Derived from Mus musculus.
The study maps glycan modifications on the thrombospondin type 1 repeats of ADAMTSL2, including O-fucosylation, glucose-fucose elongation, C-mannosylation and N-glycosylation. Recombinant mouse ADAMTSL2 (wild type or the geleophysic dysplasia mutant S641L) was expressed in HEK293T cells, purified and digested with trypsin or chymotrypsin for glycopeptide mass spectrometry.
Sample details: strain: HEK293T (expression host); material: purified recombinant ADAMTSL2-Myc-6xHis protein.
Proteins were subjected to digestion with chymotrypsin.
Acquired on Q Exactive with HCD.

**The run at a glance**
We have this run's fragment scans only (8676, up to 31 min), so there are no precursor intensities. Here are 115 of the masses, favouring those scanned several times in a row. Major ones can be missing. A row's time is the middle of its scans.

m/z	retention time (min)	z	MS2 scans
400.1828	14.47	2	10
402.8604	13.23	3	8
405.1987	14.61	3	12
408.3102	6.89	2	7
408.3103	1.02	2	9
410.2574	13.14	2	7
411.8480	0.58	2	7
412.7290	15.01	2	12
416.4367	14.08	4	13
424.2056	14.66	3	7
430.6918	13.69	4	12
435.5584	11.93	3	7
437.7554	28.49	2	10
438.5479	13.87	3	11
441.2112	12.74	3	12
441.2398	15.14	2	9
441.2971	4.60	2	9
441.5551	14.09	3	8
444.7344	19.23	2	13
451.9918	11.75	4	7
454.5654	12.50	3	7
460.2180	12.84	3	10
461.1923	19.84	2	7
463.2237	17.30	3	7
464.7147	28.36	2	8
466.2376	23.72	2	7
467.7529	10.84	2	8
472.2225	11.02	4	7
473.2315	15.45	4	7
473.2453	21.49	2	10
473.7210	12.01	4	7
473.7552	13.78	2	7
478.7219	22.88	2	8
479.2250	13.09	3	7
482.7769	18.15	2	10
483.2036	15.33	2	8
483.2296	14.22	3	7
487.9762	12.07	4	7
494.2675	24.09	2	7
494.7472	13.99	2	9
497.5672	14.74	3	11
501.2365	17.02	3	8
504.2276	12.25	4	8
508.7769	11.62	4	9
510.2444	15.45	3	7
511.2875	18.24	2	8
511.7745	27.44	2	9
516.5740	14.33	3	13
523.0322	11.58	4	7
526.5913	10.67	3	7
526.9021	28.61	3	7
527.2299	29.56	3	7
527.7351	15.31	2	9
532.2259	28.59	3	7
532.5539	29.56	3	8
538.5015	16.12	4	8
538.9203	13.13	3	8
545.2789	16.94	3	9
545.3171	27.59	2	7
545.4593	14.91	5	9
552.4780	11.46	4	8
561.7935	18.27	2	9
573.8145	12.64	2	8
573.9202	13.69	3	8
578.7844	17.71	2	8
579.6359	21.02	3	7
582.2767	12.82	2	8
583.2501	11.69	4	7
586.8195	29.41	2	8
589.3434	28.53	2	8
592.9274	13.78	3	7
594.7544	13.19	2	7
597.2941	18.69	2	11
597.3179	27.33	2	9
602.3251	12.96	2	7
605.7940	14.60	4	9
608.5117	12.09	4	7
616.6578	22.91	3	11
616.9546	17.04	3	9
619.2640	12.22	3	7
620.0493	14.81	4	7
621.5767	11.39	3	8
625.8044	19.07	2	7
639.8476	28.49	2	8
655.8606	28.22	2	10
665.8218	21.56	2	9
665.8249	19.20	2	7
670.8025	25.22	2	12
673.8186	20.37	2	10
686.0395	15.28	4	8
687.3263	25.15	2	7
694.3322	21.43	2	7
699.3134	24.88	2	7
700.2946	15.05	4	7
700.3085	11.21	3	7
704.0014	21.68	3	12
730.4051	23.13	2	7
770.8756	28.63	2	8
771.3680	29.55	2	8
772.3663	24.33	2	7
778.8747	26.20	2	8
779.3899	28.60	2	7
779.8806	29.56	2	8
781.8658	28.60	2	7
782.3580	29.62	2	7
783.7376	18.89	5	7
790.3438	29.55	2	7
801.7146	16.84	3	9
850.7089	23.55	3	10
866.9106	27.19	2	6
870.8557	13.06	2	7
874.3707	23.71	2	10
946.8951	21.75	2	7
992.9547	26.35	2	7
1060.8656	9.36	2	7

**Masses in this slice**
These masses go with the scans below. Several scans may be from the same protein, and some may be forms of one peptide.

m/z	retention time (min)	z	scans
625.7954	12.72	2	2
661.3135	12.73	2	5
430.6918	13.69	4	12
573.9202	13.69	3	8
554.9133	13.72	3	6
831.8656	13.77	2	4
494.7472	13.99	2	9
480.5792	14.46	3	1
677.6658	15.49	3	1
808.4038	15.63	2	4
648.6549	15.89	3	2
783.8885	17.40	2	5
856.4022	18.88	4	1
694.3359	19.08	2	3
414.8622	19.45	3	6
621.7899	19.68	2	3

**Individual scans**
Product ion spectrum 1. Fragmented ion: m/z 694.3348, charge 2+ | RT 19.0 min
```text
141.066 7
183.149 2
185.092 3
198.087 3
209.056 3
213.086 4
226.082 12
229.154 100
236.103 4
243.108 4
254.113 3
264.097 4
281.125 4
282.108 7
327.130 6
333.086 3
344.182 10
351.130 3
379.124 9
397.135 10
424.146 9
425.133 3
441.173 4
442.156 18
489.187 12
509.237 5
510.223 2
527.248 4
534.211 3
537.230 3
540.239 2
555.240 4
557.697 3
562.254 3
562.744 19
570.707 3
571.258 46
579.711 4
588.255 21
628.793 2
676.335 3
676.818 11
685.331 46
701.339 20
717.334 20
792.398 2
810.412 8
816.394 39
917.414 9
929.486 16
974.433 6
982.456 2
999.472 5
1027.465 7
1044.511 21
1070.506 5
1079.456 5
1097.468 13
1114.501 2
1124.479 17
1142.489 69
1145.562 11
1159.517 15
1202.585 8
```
Suggested sequence: [Carbamidomethyl]-QGTDIVRGC[Carbamidomethyl]DPL
Est. probability: 40%
Peaks accounted for: 229.154 y2; 1142.489 b10-17; 685.331 precursor-18^2; 571.258 b10-18^2; 816.394 y7; 1044.511 y9; 717.334 y6; 442.156 b4-17; 929.486 y8; 1159.517 b10; 489.187 internal-RGC[Carbamidomethyl]D; 226.082 b2-17; 1145.562 y10; 344.182 y3; 1202.585 y11; 810.412 b7-17; 1027.465 b9-17; 327.130 b3-17; 555.240 b5-17; 243.108 b2; 213.086 internal-DP; 441.173 b4-18; 185.092 internal-DP-28; 333.086 internal-GC[Carbamidomethyl]D; 628.793 b11^2

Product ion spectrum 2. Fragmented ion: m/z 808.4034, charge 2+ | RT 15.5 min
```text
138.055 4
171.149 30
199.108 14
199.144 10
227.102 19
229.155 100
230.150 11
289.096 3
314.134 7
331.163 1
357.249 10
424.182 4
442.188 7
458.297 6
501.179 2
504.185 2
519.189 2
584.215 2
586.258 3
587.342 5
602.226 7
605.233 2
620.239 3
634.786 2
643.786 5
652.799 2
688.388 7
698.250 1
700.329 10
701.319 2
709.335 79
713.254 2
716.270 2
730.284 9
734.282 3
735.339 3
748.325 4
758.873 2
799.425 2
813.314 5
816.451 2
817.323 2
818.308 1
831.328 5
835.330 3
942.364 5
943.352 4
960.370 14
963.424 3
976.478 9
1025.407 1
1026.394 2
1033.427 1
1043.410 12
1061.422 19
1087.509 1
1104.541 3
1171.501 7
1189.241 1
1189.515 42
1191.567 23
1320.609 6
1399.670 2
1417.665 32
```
Suggested sequence: VVPESQC[Carbamidomethyl]QTETKPL
Est. probability: 99%
Peaks accounted for: 229.155 y2; 709.335 y12^2; 1417.665 y12; 171.149 a2; 1191.567 y10; 227.102 internal-PE; 199.108 internal-PE-28; 230.150 internal-TK; 700.329 y12-18^2; 199.144 b2; 357.249 y3; 730.284 internal-PESQC[Carbamidomethyl]Q; 976.478 y8; 602.226 internal-PESQC[Carbamidomethyl]; 314.134 internal-PES; 688.388 y6; 458.297 y4; 1320.609 y11; 587.342 y5; 1104.541 y9; 289.096 internal-QC[Carbamidomethyl]; 816.451 y7; 504.185 internal-SQC[Carbamidomethyl]Q; 758.873 y13^2; 519.189 internal-C[Carbamidomethyl]QTE; 799.425 y7-17; 1087.509 y9-17

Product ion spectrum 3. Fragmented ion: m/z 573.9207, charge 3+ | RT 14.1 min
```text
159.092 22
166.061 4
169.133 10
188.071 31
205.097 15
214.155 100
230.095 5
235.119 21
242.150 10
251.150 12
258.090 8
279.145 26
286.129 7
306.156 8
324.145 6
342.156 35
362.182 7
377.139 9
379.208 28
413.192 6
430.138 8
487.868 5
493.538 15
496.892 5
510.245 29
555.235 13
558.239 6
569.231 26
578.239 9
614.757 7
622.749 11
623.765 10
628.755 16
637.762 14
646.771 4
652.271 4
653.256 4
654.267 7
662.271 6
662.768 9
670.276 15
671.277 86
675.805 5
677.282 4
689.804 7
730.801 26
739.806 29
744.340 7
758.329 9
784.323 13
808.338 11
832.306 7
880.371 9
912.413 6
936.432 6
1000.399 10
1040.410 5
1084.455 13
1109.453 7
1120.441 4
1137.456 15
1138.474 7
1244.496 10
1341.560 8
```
Suggested sequence: [Carbamidomethyl]-AIHPC[Carbamidomethyl]GDKNC[Carbamidomethyl]PAHW
Est. probability: 70%
Peaks accounted for: 214.155 a2; 671.277 y11^2; 342.156 y2; 510.245 y4; 739.806 y12^2; 379.208 b3; 730.801 y12-18^2; 159.092 imm W; 235.119 internal-HP; 670.276 y5; 493.538 y12^3; 205.097 y1; 784.323 y6; 1084.455 y9; 251.150 internal-IH; 808.338 b7; 622.749 y10^2; 242.150 b2; 1244.496 y10; 662.768 y11-17^2; 758.329 b13^2; 430.138 internal-PC[Carbamidomethyl]GD; 258.090 internal-PC[Carbamidomethyl]; 306.156 internal-PAH; 689.804 b12^2; 936.432 b8; 912.413 y7; 662.271 y11-18^2; 324.145 y2-18; 413.192 y3; 230.095 internal-PC[Carbamidomethyl]-28

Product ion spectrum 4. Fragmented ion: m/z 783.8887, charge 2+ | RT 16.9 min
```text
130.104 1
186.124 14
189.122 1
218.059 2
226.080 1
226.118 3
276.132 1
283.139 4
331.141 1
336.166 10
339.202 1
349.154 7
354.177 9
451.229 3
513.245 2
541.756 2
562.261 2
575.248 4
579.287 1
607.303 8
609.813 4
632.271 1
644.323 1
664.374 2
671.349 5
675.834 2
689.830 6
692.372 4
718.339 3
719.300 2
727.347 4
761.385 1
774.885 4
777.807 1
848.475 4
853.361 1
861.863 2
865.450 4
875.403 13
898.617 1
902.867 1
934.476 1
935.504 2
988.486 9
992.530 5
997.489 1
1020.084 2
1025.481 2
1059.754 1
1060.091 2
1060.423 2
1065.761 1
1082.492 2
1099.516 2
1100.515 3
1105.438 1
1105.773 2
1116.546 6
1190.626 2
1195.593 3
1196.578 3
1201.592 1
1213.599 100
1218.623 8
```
Suggested sequence: AN[Ammonia-loss]GKPQIRSGPEC[Carbamidomethyl]GL
Est. probability: 70%
Peaks accounted for: 1213.599 y11; 186.124 internal-GK; 875.403 y8; 336.166 b4-18; 354.177 b4; 988.486 y9; 607.303 y11^2; 1218.623 b12; 349.154 y3; 1116.546 y10; 689.830 b13^2; 992.530 b10; 671.349 y12^2; 774.885 precursor-18^2; 848.475 b8; 609.813 b12^2; 283.139 internal-N[Ammonia-loss]GK; 692.372 b7; 575.248 y5; 718.339 b14^2; 1196.578 y11-17; 451.229 b5; 226.118 internal-PQ; 1195.593 y11-18; 562.261 b6-17; 719.300 y7; 218.059 internal-C[Carbamidomethyl]G; 935.504 b9; 1099.516 y10-17; 1190.626 a12; 664.374 a7; 339.202 internal-PQI; 1201.592 b12-17; 189.122 y2; 632.271 y6; 226.080 b3; 579.287 b6; 331.141 y3-18

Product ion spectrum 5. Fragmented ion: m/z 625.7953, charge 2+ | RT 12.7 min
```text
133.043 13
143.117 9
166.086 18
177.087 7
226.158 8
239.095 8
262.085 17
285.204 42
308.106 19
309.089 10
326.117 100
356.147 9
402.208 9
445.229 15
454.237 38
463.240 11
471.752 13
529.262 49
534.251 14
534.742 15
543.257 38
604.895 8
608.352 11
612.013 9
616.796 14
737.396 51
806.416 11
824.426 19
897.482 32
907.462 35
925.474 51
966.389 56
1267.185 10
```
Suggested sequence: RKPPEESTC[Carbamidomethyl]F
Est. probability: 99%
Peaks accounted for: 326.117 y2; 966.389 y8; 737.396 b6; 925.474 b8; 285.204 b2; 543.257 b9^2; 454.237 b8-18^2; 907.462 b8-18; 897.482 a8; 824.426 b7; 308.106 y2-18; 166.086 y1; 262.085 internal-TC[Carbamidomethyl]; 534.742 b9-17^2; 534.251 b9-18^2; 616.796 precursor-18^2; 133.043 imm C(cam); 463.240 b8^2; 608.352 b5; 806.416 b7-18; 356.147 internal-PEE

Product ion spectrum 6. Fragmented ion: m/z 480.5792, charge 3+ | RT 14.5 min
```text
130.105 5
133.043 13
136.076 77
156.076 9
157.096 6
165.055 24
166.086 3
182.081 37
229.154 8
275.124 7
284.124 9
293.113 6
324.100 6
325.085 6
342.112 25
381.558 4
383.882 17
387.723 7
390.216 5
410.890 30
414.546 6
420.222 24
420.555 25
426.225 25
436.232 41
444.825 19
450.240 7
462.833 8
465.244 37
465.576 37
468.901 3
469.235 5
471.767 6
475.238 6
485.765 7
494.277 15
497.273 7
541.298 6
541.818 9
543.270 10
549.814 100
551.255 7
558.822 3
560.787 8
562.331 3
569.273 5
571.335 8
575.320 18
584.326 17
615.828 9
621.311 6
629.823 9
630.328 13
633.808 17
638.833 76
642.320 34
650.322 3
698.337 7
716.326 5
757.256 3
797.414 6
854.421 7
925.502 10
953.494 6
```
Suggested sequence: GVGVRMRDVKC[Carbamidomethyl]Y
Est. probability: 90%
Peaks accounted for: 549.814 b10^2; 136.076 imm Y; 436.232 b8^2; 182.081 y1; 642.320 y10^2; 342.112 y2; 633.808 y10-17^2; 630.328 b11^2+i; 133.043 imm C(cam); 629.823 b11^2; 485.765 b9^2; 854.421 b8-17; 541.298 b10-17^2; 324.100 y2-18; 621.311 b11-17^2; 157.096 b2; 953.494 b9-17; 569.273 y4

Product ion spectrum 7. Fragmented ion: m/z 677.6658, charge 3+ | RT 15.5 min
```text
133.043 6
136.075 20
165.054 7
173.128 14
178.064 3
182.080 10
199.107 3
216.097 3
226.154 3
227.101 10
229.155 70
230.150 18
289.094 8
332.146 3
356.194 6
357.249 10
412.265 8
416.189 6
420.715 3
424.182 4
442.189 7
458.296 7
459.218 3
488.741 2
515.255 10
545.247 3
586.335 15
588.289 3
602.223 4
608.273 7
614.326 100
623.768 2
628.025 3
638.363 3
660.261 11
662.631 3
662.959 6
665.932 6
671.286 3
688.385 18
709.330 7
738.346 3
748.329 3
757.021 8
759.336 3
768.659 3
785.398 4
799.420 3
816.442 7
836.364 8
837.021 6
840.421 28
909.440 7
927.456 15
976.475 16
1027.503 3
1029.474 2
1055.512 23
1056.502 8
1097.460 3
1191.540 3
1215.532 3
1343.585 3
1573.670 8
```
Relative to scan 2, the neutral mass is about 415.18 Da heavier. Recurring here: that scan's y2, y3, y4, y6, y7, y8 and y12^2. Moved by the same mass: that scan's b2 to 614.326 (b6 here).
Suggested sequence: SDGRVVPESQC[Carbamidomethyl]QTETKPL
Est. probability: 99%
Peaks accounted for: 614.326 b6; 229.155 y2; 840.421 b8; 1055.512 b10; 688.385 y6; 230.150 internal-TK; 976.475 y8; 927.456 b9; 227.101 internal-PE; 357.249 y3; 515.255 b5; 412.265 internal-GRVV; 289.094 internal-QC[Carbamidomethyl]; 1573.670 b14; 458.296 y4; 709.330 y12^2; 608.273 b11^2; 816.442 y7; 442.189 internal-PESQ; 909.440 b9-18; 356.194 b7^2; 416.189 b4; 133.043 imm C(cam); 602.223 internal-PESQC[Carbamidomethyl]; 332.146 internal-TET; 799.420 y7-17; 199.107 internal-PE-28; 216.097 internal-SQ; 420.715 b8^2; 226.154 internal-KP; 1215.532 b11; 1343.585 b12; 488.741 y8^2

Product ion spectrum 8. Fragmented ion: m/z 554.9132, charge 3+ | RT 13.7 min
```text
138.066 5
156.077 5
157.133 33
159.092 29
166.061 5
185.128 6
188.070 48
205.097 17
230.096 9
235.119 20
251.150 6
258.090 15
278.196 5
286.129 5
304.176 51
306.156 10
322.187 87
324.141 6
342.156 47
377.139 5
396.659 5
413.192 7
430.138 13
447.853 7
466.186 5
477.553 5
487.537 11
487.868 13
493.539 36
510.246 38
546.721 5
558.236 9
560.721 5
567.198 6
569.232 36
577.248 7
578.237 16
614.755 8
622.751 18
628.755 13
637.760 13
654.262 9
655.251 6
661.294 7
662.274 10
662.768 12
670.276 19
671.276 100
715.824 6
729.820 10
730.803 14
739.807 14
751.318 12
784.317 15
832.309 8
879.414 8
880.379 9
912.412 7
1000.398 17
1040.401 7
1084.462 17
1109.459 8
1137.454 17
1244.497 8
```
Suggested sequence: AIHPC[Carbamidomethyl]GDKNC[Carbamidomethyl]PAHW
Est. probability: 99%
Peaks accounted for: 671.276 y11^2; 322.187 b3; 304.176 b3-18; 342.156 y2; 510.246 y4; 493.539 y12^3; 157.133 a2; 159.092 imm W; 235.119 internal-HP; 670.276 y5; 622.751 y10^2; 1084.462 y9; 205.097 y1; 258.090 internal-PC[Carbamidomethyl]; 784.317 y6; 739.807 y12^2; 730.803 y12-18^2; 430.138 internal-PC[Carbamidomethyl]GD; 662.768 y11-17^2; 751.318 b7; 662.274 y11-18^2; 306.156 internal-PAH; 729.820 b13^2; 558.236 internal-PC[Carbamidomethyl]GDK; 230.096 internal-PC[Carbamidomethyl]-28; 879.414 b8; 1244.497 y10; 912.412 y7; 661.294 b12^2; 413.192 y3; 447.853 y11^3; 577.248 b10^2; 251.150 internal-IH; 185.128 b2; 466.186 internal-C[Carbamidomethyl]PAH

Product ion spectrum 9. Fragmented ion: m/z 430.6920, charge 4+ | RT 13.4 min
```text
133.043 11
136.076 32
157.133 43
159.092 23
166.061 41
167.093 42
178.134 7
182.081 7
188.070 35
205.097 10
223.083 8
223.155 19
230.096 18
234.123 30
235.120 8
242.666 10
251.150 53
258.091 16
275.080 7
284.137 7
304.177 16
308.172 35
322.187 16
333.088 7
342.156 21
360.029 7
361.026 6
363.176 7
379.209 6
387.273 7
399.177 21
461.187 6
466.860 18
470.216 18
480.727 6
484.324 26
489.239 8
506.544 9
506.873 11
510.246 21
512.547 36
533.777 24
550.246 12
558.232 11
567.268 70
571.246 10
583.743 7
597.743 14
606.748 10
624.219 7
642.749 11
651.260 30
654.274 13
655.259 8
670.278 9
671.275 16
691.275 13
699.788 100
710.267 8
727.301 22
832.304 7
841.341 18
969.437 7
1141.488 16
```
Compared with scan 8, the neutral mass is about 57.02 Da heavier. Shared peaks include scan 8's b3 and y1. Moved by the same mass: that scan's y2 to 399.177, y3 to 470.216, y4 to 567.268, y5 to 727.301, y6 to 841.341.
Suggested sequence: AIHPC[Carbamidomethyl]GDKNC[Carbamidomethyl]PAH[Carbamidomethyl]W
Est. probability: 75%
Peaks accounted for: 699.788 y11^2; 567.268 y4; 251.150 internal-IH; 157.133 a2; 512.547 y12^3; 651.260 y10^2; 159.092 imm W; 727.301 y5; 399.177 y2; 223.155 internal-IH-28; 466.860 y11^3; 841.341 y6; 470.216 y3; 230.096 internal-PC[Carbamidomethyl]-28; 258.091 internal-PC[Carbamidomethyl]; 322.187 b3; 1141.488 y9; 304.177 b3-18; 691.275 y11-17^2; 550.246 y13^3; 558.232 internal-PC[Carbamidomethyl]GDK; 642.749 y10-17^2; 133.043 imm C(cam); 205.097 y1; 571.246 y9^2; 235.120 internal-HP; 969.437 y7; 284.137 y4^2; 333.088 internal-C[Carbamidomethyl]GD; 275.080 internal-NC[Carbamidomethyl]; 363.176 internal-PAH[Carbamidomethyl]

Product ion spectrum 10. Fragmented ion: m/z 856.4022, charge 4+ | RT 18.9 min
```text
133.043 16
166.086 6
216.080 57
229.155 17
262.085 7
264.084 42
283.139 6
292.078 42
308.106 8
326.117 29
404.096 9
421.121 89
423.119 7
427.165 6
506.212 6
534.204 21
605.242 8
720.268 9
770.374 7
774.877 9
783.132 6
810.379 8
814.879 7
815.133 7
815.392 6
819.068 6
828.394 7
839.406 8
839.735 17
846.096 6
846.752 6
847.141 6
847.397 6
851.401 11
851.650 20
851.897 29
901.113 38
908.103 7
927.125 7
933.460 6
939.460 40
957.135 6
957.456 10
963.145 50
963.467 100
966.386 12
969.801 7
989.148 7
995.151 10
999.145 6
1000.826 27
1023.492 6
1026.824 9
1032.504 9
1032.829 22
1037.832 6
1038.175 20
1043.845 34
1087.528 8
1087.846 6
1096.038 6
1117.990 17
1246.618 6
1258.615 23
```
Suggested sequence: C[Carbamidomethyl]MELAN[Deamidated]GKPQIRSGPEC[Carbamidomethyl]GLARKPPEESTC[Carbamidomethyl]F isolated at M+2
Est. probability: 90%
Peaks accounted for: 421.121 b3; 264.084 a2; 292.078 b2; 939.460 y25^3; 901.113 y24^3; 1043.845 y28^3; 851.897 precursor-17^4+i; 326.117 y2; 1000.826 y27^3; 1258.615 y22^2; 1032.829 b28^3+i; 534.204 b4; 851.650 precursor-17^4; 839.735 y22^3+i; 133.043 a1; 966.386 y8; 851.401 precursor-18^4; 1032.504 b28^3; 720.268 b6; 605.242 b5; 1087.528 y29^3; 839.406 y22^3; 308.106 y2-18; 262.085 internal-TC[Carbamidomethyl]; 969.801 b26^3; 427.165 y3; 819.068 b22^3; 506.212 a4; 783.132 y28^4; 166.086 y1

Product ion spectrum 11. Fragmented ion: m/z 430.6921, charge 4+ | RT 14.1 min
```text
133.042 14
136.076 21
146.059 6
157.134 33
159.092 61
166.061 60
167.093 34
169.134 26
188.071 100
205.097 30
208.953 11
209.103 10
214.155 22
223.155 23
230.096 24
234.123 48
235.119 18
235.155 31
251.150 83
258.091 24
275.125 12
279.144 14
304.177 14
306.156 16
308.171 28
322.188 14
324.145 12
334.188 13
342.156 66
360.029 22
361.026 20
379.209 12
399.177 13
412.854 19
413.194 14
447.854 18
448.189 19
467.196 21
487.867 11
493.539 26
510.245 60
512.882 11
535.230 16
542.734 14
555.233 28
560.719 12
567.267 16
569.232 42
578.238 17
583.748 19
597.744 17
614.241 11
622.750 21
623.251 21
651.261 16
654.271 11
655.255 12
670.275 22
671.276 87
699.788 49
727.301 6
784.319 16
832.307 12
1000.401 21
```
Suggested sequence: not identified

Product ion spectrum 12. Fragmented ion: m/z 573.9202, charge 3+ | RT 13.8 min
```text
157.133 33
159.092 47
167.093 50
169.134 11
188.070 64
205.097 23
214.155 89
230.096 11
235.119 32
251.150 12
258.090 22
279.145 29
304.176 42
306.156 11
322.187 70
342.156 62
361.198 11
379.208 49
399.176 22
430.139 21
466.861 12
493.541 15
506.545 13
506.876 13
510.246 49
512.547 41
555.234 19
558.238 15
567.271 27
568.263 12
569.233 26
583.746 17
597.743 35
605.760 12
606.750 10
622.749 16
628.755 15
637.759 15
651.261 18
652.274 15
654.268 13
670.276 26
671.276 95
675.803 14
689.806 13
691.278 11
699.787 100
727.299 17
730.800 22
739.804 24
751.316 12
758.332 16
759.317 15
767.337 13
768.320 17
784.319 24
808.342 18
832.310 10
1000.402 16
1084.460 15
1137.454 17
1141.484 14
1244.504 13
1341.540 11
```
Suggested sequence: [Carbamidomethyl]-AIHPC[Carbamidomethyl]GDKNC[Carbamidomethyl]PAHW
Est. probability: 50%
Not ruled out: AIH[Carbamidomethyl]PC[Carbamidomethyl]GDKNC[Carbamidomethyl]PAHW - 20%
Peaks accounted for (top candidate): 671.276 y11^2; 214.155 a2; 342.156 y2; 379.208 b3; 510.246 y4; 159.092 imm W; 670.276 y5; 784.319 y6; 739.804 y12^2; 205.097 y1; 730.800 y12-18^2; 430.139 internal-PC[Carbamidomethyl]GD; 808.342 b7; 758.332 b13^2; 622.749 y10^2; 493.541 y12^3; 1084.460 y9; 558.238 internal-PC[Carbamidomethyl]GDK; 1244.504 y10; 689.806 b12^2; 605.760 b10^2; 306.156 internal-PAH; 1341.540 y11; 361.198 b3-18

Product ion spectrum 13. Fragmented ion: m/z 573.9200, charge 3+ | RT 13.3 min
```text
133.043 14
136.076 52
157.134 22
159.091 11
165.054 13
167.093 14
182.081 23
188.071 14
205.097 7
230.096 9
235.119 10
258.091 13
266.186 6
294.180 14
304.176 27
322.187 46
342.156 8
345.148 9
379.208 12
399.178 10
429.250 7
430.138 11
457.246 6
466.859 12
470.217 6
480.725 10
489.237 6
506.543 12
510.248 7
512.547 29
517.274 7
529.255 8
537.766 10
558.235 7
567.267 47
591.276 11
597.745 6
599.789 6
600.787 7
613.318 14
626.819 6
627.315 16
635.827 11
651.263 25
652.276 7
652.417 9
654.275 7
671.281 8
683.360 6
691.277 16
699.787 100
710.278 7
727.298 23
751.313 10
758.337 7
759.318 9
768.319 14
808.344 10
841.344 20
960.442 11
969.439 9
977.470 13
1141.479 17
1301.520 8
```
Suggested sequence: unknown

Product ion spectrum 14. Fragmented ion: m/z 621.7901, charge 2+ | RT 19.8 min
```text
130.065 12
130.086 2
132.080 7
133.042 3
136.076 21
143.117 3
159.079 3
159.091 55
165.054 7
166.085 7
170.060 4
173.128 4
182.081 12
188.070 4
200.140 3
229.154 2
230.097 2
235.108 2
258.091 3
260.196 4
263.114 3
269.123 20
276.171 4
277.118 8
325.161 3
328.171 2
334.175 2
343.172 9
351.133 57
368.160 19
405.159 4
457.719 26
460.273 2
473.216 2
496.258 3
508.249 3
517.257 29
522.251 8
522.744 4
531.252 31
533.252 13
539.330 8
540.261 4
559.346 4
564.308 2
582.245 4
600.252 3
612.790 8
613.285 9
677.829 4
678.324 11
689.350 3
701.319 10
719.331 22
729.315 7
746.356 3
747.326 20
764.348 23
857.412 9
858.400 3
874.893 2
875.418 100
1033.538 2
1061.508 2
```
Suggested sequence: [Carbamidomethyl]-ERPC[Carbamidomethyl]FKWY
Est. probability: 65%
Not ruled out: E[Carbamidomethyl]RPC[Carbamidomethyl]FKWY - 5%
Peaks accounted for (top candidate): 875.418 b6; 159.091 imm W; 531.252 b7^2; 719.331 a5; 136.076 imm Y; 747.326 b5; 368.160 y2; 533.252 internal-PC[Carbamidomethyl]FK; 182.081 y1; 343.172 b2; 857.412 b6-18; 612.790 precursor-18^2; 522.251 b7-18^2; 729.315 b5-18; 522.744 b7-17^2; 582.245 b4-18; 405.159 internal-PC[Carbamidomethyl]F; 276.171 internal-FK; 159.079 a1; 133.042 imm C(cam); 325.161 b2-18; 496.258 y3; 258.091 internal-PC[Carbamidomethyl]; 858.400 b6-17; 600.252 b4; 1061.508 b7; 230.097 internal-PC[Carbamidomethyl]-28

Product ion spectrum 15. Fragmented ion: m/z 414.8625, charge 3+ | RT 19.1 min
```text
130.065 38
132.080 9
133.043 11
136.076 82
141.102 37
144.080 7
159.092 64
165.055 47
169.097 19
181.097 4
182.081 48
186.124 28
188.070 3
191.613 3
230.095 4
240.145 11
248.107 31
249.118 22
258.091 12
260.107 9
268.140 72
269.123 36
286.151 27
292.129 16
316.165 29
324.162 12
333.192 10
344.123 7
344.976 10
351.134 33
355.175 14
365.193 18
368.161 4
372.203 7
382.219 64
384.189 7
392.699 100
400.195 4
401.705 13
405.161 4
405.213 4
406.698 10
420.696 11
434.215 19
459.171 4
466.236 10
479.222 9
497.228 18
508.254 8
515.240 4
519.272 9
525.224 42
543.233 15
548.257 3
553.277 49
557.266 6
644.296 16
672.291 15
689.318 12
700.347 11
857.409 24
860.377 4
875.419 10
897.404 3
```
Suggested sequence: ERPC[Carbamidomethyl]FK[Carbamidomethyl]WY
Est. probability: 90%
Peaks accounted for: 136.076 imm Y; 268.140 b2-18; 159.092 imm W; 553.277 y3; 182.081 y1; 525.224 b4-18; 269.123 b2-17; 286.151 b2; 857.409 b6-18; 365.193 b3-18; 543.233 b4; 672.291 b5-18; 258.091 internal-PC[Carbamidomethyl]; 700.347 y4; 133.043 imm C(cam); 333.192 internal-FK[Carbamidomethyl]; 875.419 b6; 479.222 y6^2; 519.272 internal-FK[Carbamidomethyl]W; 372.203 internal-K[Carbamidomethyl]W; 557.266 y7^2; 368.161 y2; 515.240 a4; 860.377 y5; 405.161 internal-PC[Carbamidomethyl]F; 230.095 internal-PC[Carbamidomethyl]-28

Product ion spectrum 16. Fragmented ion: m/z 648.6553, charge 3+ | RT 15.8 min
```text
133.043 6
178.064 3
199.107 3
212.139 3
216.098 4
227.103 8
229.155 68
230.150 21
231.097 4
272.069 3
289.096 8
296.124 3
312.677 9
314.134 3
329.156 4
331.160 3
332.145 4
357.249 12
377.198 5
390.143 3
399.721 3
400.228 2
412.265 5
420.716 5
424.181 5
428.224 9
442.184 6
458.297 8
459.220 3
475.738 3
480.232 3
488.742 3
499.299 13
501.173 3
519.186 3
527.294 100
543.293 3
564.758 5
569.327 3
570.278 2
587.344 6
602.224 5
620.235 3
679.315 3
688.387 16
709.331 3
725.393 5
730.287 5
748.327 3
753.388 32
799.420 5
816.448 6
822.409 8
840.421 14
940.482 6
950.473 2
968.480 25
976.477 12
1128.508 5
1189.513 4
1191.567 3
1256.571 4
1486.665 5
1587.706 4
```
Relative to scan 7, this peptide measures about 87.03 Da lighter. Shared peaks include scan 7's y2, y3, y4, y6, y7, y8, y8^2 and y12^2. Moved by the same mass, divided by the ion's charge: that scan's b4 to 329.156 (b3 here), b5 to 428.224 (b4 here), b6 to 527.294 (b5 here), b7^2 to 312.677 (b6^2 here), b8 to 753.388 (b7 here).
Suggested sequence: DGRVVPESQC[Carbamidomethyl]QTETKPL
Est. probability: 99%
Peaks accounted for: 527.294 b5; 229.155 y2; 753.388 b7; 968.480 b9; 230.150 internal-TK; 688.387 y6; 840.421 b8; 499.299 a5; 976.477 y8; 357.249 y3; 312.677 b6^2; 428.224 b4; 227.103 internal-PE; 458.297 y4; 289.096 internal-QC[Carbamidomethyl]; 822.409 b8-18; 940.482 a9; 133.043 imm C(cam); 587.344 y5; 816.448 y7; 799.420 y7-17; 1486.665 b13; 602.224 internal-PESQC[Carbamidomethyl]; 564.758 b10^2; 1128.508 b10; 412.265 internal-GRVV; 377.198 b7^2; 420.716 b8^2; 730.287 internal-PESQC[Carbamidomethyl]Q; 725.393 a7; 216.098 internal-SQ; 1256.571 b11; 332.145 internal-TET; 1587.706 b14; 329.156 b3; 231.097 internal-TE; 488.742 y8^2; 212.139 internal-TK-18; 314.134 internal-PES; 475.738 b9-18^2; 709.331 y12^2; 199.107 internal-PE-28; 569.327 y5-18; 390.143 internal-C[Carbamidomethyl]QT; 296.124 internal-PES-18; 519.186 internal-C[Carbamidomethyl]QTE; 399.721 y7-18^2; 1191.567 y10; 480.232 y8-17^2; 679.315 b12^2; 400.228 a4; 950.473 b9-18

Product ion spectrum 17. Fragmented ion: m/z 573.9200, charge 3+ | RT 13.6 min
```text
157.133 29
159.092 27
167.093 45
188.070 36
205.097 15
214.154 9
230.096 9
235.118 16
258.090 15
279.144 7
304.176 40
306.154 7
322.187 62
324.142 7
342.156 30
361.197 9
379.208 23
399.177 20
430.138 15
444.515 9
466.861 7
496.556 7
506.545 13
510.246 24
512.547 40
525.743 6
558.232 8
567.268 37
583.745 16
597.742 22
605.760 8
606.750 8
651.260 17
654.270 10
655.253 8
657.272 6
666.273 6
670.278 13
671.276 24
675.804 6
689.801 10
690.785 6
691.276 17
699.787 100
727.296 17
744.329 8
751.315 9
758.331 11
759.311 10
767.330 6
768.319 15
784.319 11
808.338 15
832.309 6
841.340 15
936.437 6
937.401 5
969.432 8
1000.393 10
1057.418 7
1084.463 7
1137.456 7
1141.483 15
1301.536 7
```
Suggested sequence: no peptide assigned

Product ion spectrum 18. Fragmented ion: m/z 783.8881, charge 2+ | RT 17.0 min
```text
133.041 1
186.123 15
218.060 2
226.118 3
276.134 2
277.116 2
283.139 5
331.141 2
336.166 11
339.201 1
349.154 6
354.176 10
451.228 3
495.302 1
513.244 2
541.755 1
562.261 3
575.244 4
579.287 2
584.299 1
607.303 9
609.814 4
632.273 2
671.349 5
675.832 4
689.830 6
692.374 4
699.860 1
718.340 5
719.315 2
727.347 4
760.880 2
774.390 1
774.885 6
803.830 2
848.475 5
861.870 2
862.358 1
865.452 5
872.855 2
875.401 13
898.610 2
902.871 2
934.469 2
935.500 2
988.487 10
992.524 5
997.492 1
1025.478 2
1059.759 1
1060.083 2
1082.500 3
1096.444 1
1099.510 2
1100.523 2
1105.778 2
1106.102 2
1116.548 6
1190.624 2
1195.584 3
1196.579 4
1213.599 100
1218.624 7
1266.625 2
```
Suggested sequence: AN[Ammonia-loss]GKPQIRSGPEC[Carbamidomethyl]GL
Est. probability: 75%
Peaks accounted for: 1213.599 y11; 186.123 internal-GK; 875.401 y8; 336.166 b4-18; 354.176 b4; 988.487 y9; 607.303 y11^2; 1218.624 b12; 349.154 y3; 689.830 b13^2; 774.885 precursor-18^2; 1116.548 y10; 718.340 b14^2; 283.139 internal-N[Ammonia-loss]GK; 671.349 y12^2; 992.524 b10; 848.475 b8; 575.244 y5; 609.814 b12^2; 1196.579 y11-17; 692.374 b7; 1195.584 y11-18; 226.118 internal-PQ; 451.228 b5; 562.261 b6-17; 218.060 internal-C[Carbamidomethyl]G; 935.500 b9; 1100.523 y10-17+i; 579.287 b6; 632.273 y6; 331.141 y3-18; 1190.624 a12; 1099.510 y10-17; 699.860 y13^2; 495.302 internal-PQIR; 339.201 internal-PQI; 133.041 imm C(cam)

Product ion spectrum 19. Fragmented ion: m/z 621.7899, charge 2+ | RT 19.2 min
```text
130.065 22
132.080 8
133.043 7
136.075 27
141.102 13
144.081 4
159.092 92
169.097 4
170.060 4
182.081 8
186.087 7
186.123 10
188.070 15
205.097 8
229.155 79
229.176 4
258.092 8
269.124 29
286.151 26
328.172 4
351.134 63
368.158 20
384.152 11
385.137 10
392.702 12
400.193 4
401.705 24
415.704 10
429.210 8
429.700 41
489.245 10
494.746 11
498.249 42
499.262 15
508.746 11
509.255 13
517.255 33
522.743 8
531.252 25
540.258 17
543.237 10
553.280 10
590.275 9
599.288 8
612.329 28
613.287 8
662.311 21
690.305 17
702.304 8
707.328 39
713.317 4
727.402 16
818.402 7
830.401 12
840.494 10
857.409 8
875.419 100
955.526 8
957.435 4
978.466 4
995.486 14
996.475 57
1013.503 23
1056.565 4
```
Same neutral mass as scan 15, at another charge and at about the same time. Recurring here: that scan's b2, b4, b6, y1, y2 and y3.
Suggested sequence: ERPC[Carbamidomethyl]FK[Carbamidomethyl]WY
Est. probability: 90%
Peaks accounted for: 875.419 b6; 159.092 imm W; 429.700 b6-17^2; 269.124 b2-17; 136.075 imm Y; 286.151 b2; 531.252 b7^2; 662.311 a5; 368.158 y2; 690.305 b5; 553.280 y3; 543.237 b4; 590.275 internal-PC[Carbamidomethyl]FK[Carbamidomethyl]; 613.287 precursor-17^2; 522.743 b7-17^2; 429.210 b6-18^2; 182.081 y1; 857.409 b6-18; 133.043 imm C(cam); 957.435 y6

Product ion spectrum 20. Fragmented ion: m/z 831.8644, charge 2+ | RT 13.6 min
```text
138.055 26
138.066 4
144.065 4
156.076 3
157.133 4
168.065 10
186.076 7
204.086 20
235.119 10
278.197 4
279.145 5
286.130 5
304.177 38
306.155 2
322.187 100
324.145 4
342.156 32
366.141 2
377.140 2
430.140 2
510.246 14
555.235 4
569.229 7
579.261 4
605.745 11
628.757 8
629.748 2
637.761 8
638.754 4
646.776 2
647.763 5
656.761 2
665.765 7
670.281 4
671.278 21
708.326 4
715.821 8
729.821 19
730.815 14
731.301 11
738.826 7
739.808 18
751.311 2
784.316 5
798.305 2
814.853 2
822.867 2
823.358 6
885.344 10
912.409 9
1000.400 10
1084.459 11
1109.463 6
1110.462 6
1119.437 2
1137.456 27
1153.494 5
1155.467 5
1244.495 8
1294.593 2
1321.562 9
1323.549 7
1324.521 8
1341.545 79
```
Same neutral mass as scan 8, in a different charge state and at about the same time. Recurring here: that scan's y4, y5, y6, y7, y9, y10, y11^2 and y12^2.
Suggested sequence: AIHPC[Carbamidomethyl]GDKNC[Carbamidomethyl]PAHW
Est. probability: 99%
Peaks accounted for: 322.187 b3; 1341.545 y11; 304.177 b3-18; 342.156 y2; 671.278 y11^2; 729.821 b13^2; 739.808 y12^2; 510.246 y4; 731.301 y12-17^2; 1084.459 y9; 235.119 internal-HP; 912.409 y7; 1321.562 b12; 1244.495 y10; 1324.521 y11-17; 1323.549 y11-18; 823.358 precursor-17^2; 784.316 y6; 1153.494 b10; 324.145 y2-18; 579.261 b5; 157.133 a2; 670.281 y5; 822.867 precursor-18^2; 306.155 internal-PAH; 430.140 internal-PC[Carbamidomethyl]GD; 751.311 b7

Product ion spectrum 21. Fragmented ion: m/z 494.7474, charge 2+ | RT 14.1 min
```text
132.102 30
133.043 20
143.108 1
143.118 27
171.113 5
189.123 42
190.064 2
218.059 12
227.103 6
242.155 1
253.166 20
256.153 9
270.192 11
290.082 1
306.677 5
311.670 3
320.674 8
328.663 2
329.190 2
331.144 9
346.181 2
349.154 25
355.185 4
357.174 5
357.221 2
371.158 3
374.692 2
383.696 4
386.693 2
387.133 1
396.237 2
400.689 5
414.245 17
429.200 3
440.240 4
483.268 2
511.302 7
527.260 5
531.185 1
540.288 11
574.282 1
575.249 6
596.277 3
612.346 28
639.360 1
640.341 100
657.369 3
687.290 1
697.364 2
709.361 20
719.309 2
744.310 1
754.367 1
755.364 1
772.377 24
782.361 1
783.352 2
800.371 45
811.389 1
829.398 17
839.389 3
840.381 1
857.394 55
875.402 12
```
Suggested sequence: IRSGPEC[Carbamidomethyl]GL
Est. probability: 99%
Peaks accounted for: 640.341 b6; 857.394 b8; 800.371 b7; 189.123 y2; 132.102 y1; 612.346 a6; 349.154 y3; 772.377 a7; 253.166 b2-17; 133.043 imm C(cam); 829.398 a8; 414.245 b4; 875.402 y8; 218.059 internal-C[Carbamidomethyl]G; 270.192 b2; 331.144 y3-18; 256.153 b5^2; 320.674 b6^2; 511.302 b5; 227.103 internal-PE; 575.249 y5; 171.113 y2-18; 400.689 b7^2; 429.200 b8^2; 839.389 b8-18; 371.158 internal-SGPE; 311.670 b6-18^2; 357.221 b3; 396.237 b4-18; 719.309 y7; 190.064 internal-C[Carbamidomethyl]G-28; 783.352 b7-17; 387.133 internal-PEC[Carbamidomethyl]; 782.361 b7-18; 290.082 internal-EC[Carbamidomethyl]

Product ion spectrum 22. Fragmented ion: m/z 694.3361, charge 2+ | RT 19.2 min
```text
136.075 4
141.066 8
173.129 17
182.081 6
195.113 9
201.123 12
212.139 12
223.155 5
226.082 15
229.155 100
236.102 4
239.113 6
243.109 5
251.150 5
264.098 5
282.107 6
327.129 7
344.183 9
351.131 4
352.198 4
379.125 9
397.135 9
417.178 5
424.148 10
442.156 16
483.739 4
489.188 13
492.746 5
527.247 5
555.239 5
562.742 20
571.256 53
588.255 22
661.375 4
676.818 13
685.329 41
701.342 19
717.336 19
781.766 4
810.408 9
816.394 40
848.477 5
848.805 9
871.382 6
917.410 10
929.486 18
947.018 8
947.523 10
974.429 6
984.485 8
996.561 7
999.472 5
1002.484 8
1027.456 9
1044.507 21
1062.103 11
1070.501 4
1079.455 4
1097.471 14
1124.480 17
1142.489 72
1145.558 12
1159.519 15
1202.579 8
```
Suggested sequence: [Carbamidomethyl]-QGTDIVRGC[Carbamidomethyl]DPL
Est. probability: 30%
Peaks accounted for: 229.155 y2; 1142.489 b10-17; 571.256 b10-18^2; 685.329 precursor-18^2; 816.394 y7; 717.336 y6; 929.486 y8; 442.156 b4-17; 1159.519 b10; 226.082 b2-17; 489.188 internal-RGC[Carbamidomethyl]D; 1145.558 y10; 810.408 b7-17; 1027.456 b9-17; 344.183 y3; 1202.579 y11; 327.129 b3-17; 243.109 b2; 555.239 b5-17

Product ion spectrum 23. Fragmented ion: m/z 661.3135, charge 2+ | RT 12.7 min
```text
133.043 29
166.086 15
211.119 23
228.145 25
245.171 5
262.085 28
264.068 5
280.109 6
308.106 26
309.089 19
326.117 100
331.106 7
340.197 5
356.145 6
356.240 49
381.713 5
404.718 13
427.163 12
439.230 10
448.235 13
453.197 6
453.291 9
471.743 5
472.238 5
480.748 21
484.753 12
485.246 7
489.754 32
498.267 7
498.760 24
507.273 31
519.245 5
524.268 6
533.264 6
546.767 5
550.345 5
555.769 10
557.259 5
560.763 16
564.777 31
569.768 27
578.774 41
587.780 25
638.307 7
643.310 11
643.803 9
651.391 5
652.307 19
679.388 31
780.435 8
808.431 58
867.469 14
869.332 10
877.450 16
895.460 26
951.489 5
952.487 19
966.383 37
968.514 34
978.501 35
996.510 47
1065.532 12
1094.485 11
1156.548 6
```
Against scan 5, the neutral mass is about 71.04 Da heavier. Shared peaks include scan 5's y1, y2 and y8. Moved by the same mass: that scan's b2 to 356.240 (b3 here), b5 to 679.388 (b6 here), b6 to 808.431 (b7 here), b7 to 895.460 (b8 here), b8 to 996.510 (b9 here).
Suggested sequence: ARKPPEESTC[Carbamidomethyl]F
Est. probability: 99%
Peaks accounted for: 326.117 y2; 808.431 b7; 356.240 b3; 996.510 b9; 578.774 b10^2; 966.383 y8; 978.501 b9-18; 968.514 a9; 489.754 b9-18^2; 679.388 b6; 133.043 imm C(cam); 262.085 internal-TC[Carbamidomethyl]; 569.768 b10-18^2; 895.460 b8; 308.106 y2-18; 228.145 b2; 498.760 b9^2; 211.119 b2-17; 652.307 precursor-18^2; 877.450 b8-18; 166.086 y1; 867.469 a8; 404.718 b7^2; 448.235 b8^2; 427.163 y3; 1094.485 y9; 869.332 y7; 439.230 b8-18^2; 453.291 b4; 780.435 a7; 453.197 internal-PPEE; 1156.548 b10; 356.145 internal-PEE; 651.391 a6; 550.345 b5; 340.197 b6^2

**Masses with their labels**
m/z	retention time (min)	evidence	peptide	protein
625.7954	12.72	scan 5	RKPPEESTC[Carbamidomethyl]F	Adamtsl2
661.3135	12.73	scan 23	ARKPPEESTC[Carbamidomethyl]F	Adamtsl2
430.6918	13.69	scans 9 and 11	AIHPC[Carbamidomethyl]GDKNC[Carbamidomethyl]PAH[Carbamidomethyl]W (uncertain)	Adamtsl2, if the peptide is right
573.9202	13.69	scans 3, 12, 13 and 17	[Carbamidomethyl]-AIHPC[Carbamidomethyl]GDKNC[Carbamidomethyl]PAHW (uncertain)	Adamtsl2, if the peptide is right
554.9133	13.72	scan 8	AIHPC[Carbamidomethyl]GDKNC[Carbamidomethyl]PAHW	Adamtsl2
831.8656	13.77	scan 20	AIHPC[Carbamidomethyl]GDKNC[Carbamidomethyl]PAHW	Adamtsl2
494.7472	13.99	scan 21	IRSGPEC[Carbamidomethyl]GL	Adamtsl2
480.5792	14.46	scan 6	GVGVRMRDVKC[Carbamidomethyl]Y	Adamtsl2
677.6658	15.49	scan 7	SDGRVVPESQC[Carbamidomethyl]QTETKPL	Adamtsl2
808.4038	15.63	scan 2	VVPESQC[Carbamidomethyl]QTETKPL	Adamtsl2
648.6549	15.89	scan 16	DGRVVPESQC[Carbamidomethyl]QTETKPL	Adamtsl2
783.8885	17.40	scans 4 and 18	AN[Ammonia-loss]GKPQIRSGPEC[Carbamidomethyl]GL (uncertain)	Adamtsl2, if the peptide is right
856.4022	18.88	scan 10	C[Carbamidomethyl]MELAN[Deamidated]GKPQIRSGPEC[Carbamidomethyl]GLARKPPEESTC[Carbamidomethyl]F isolated at M+2	Adamtsl2
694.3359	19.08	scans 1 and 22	[Carbamidomethyl]-QGTDIVRGC[Carbamidomethyl]DPL (only a guess)	Adamtsl2, if the peptide is right
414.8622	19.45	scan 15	ERPC[Carbamidomethyl]FK[Carbamidomethyl]WY	Adamtsl2
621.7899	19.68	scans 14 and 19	ERPC[Carbamidomethyl]FK[Carbamidomethyl]WY	Adamtsl2

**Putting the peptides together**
- Scans 2, 5, 6, 7, 8, 10, 15, 16, 19, 20, 21 and 23: 10 peptides of ADAMTS-like protein 2 (Adamtsl2, Q7TSK7). These scans cover residues 773-804, 827-864 and 876-887 of its 957 residues. Scans 1, 3, 4, 9, 12, 14, 18 and 22 may belong here too.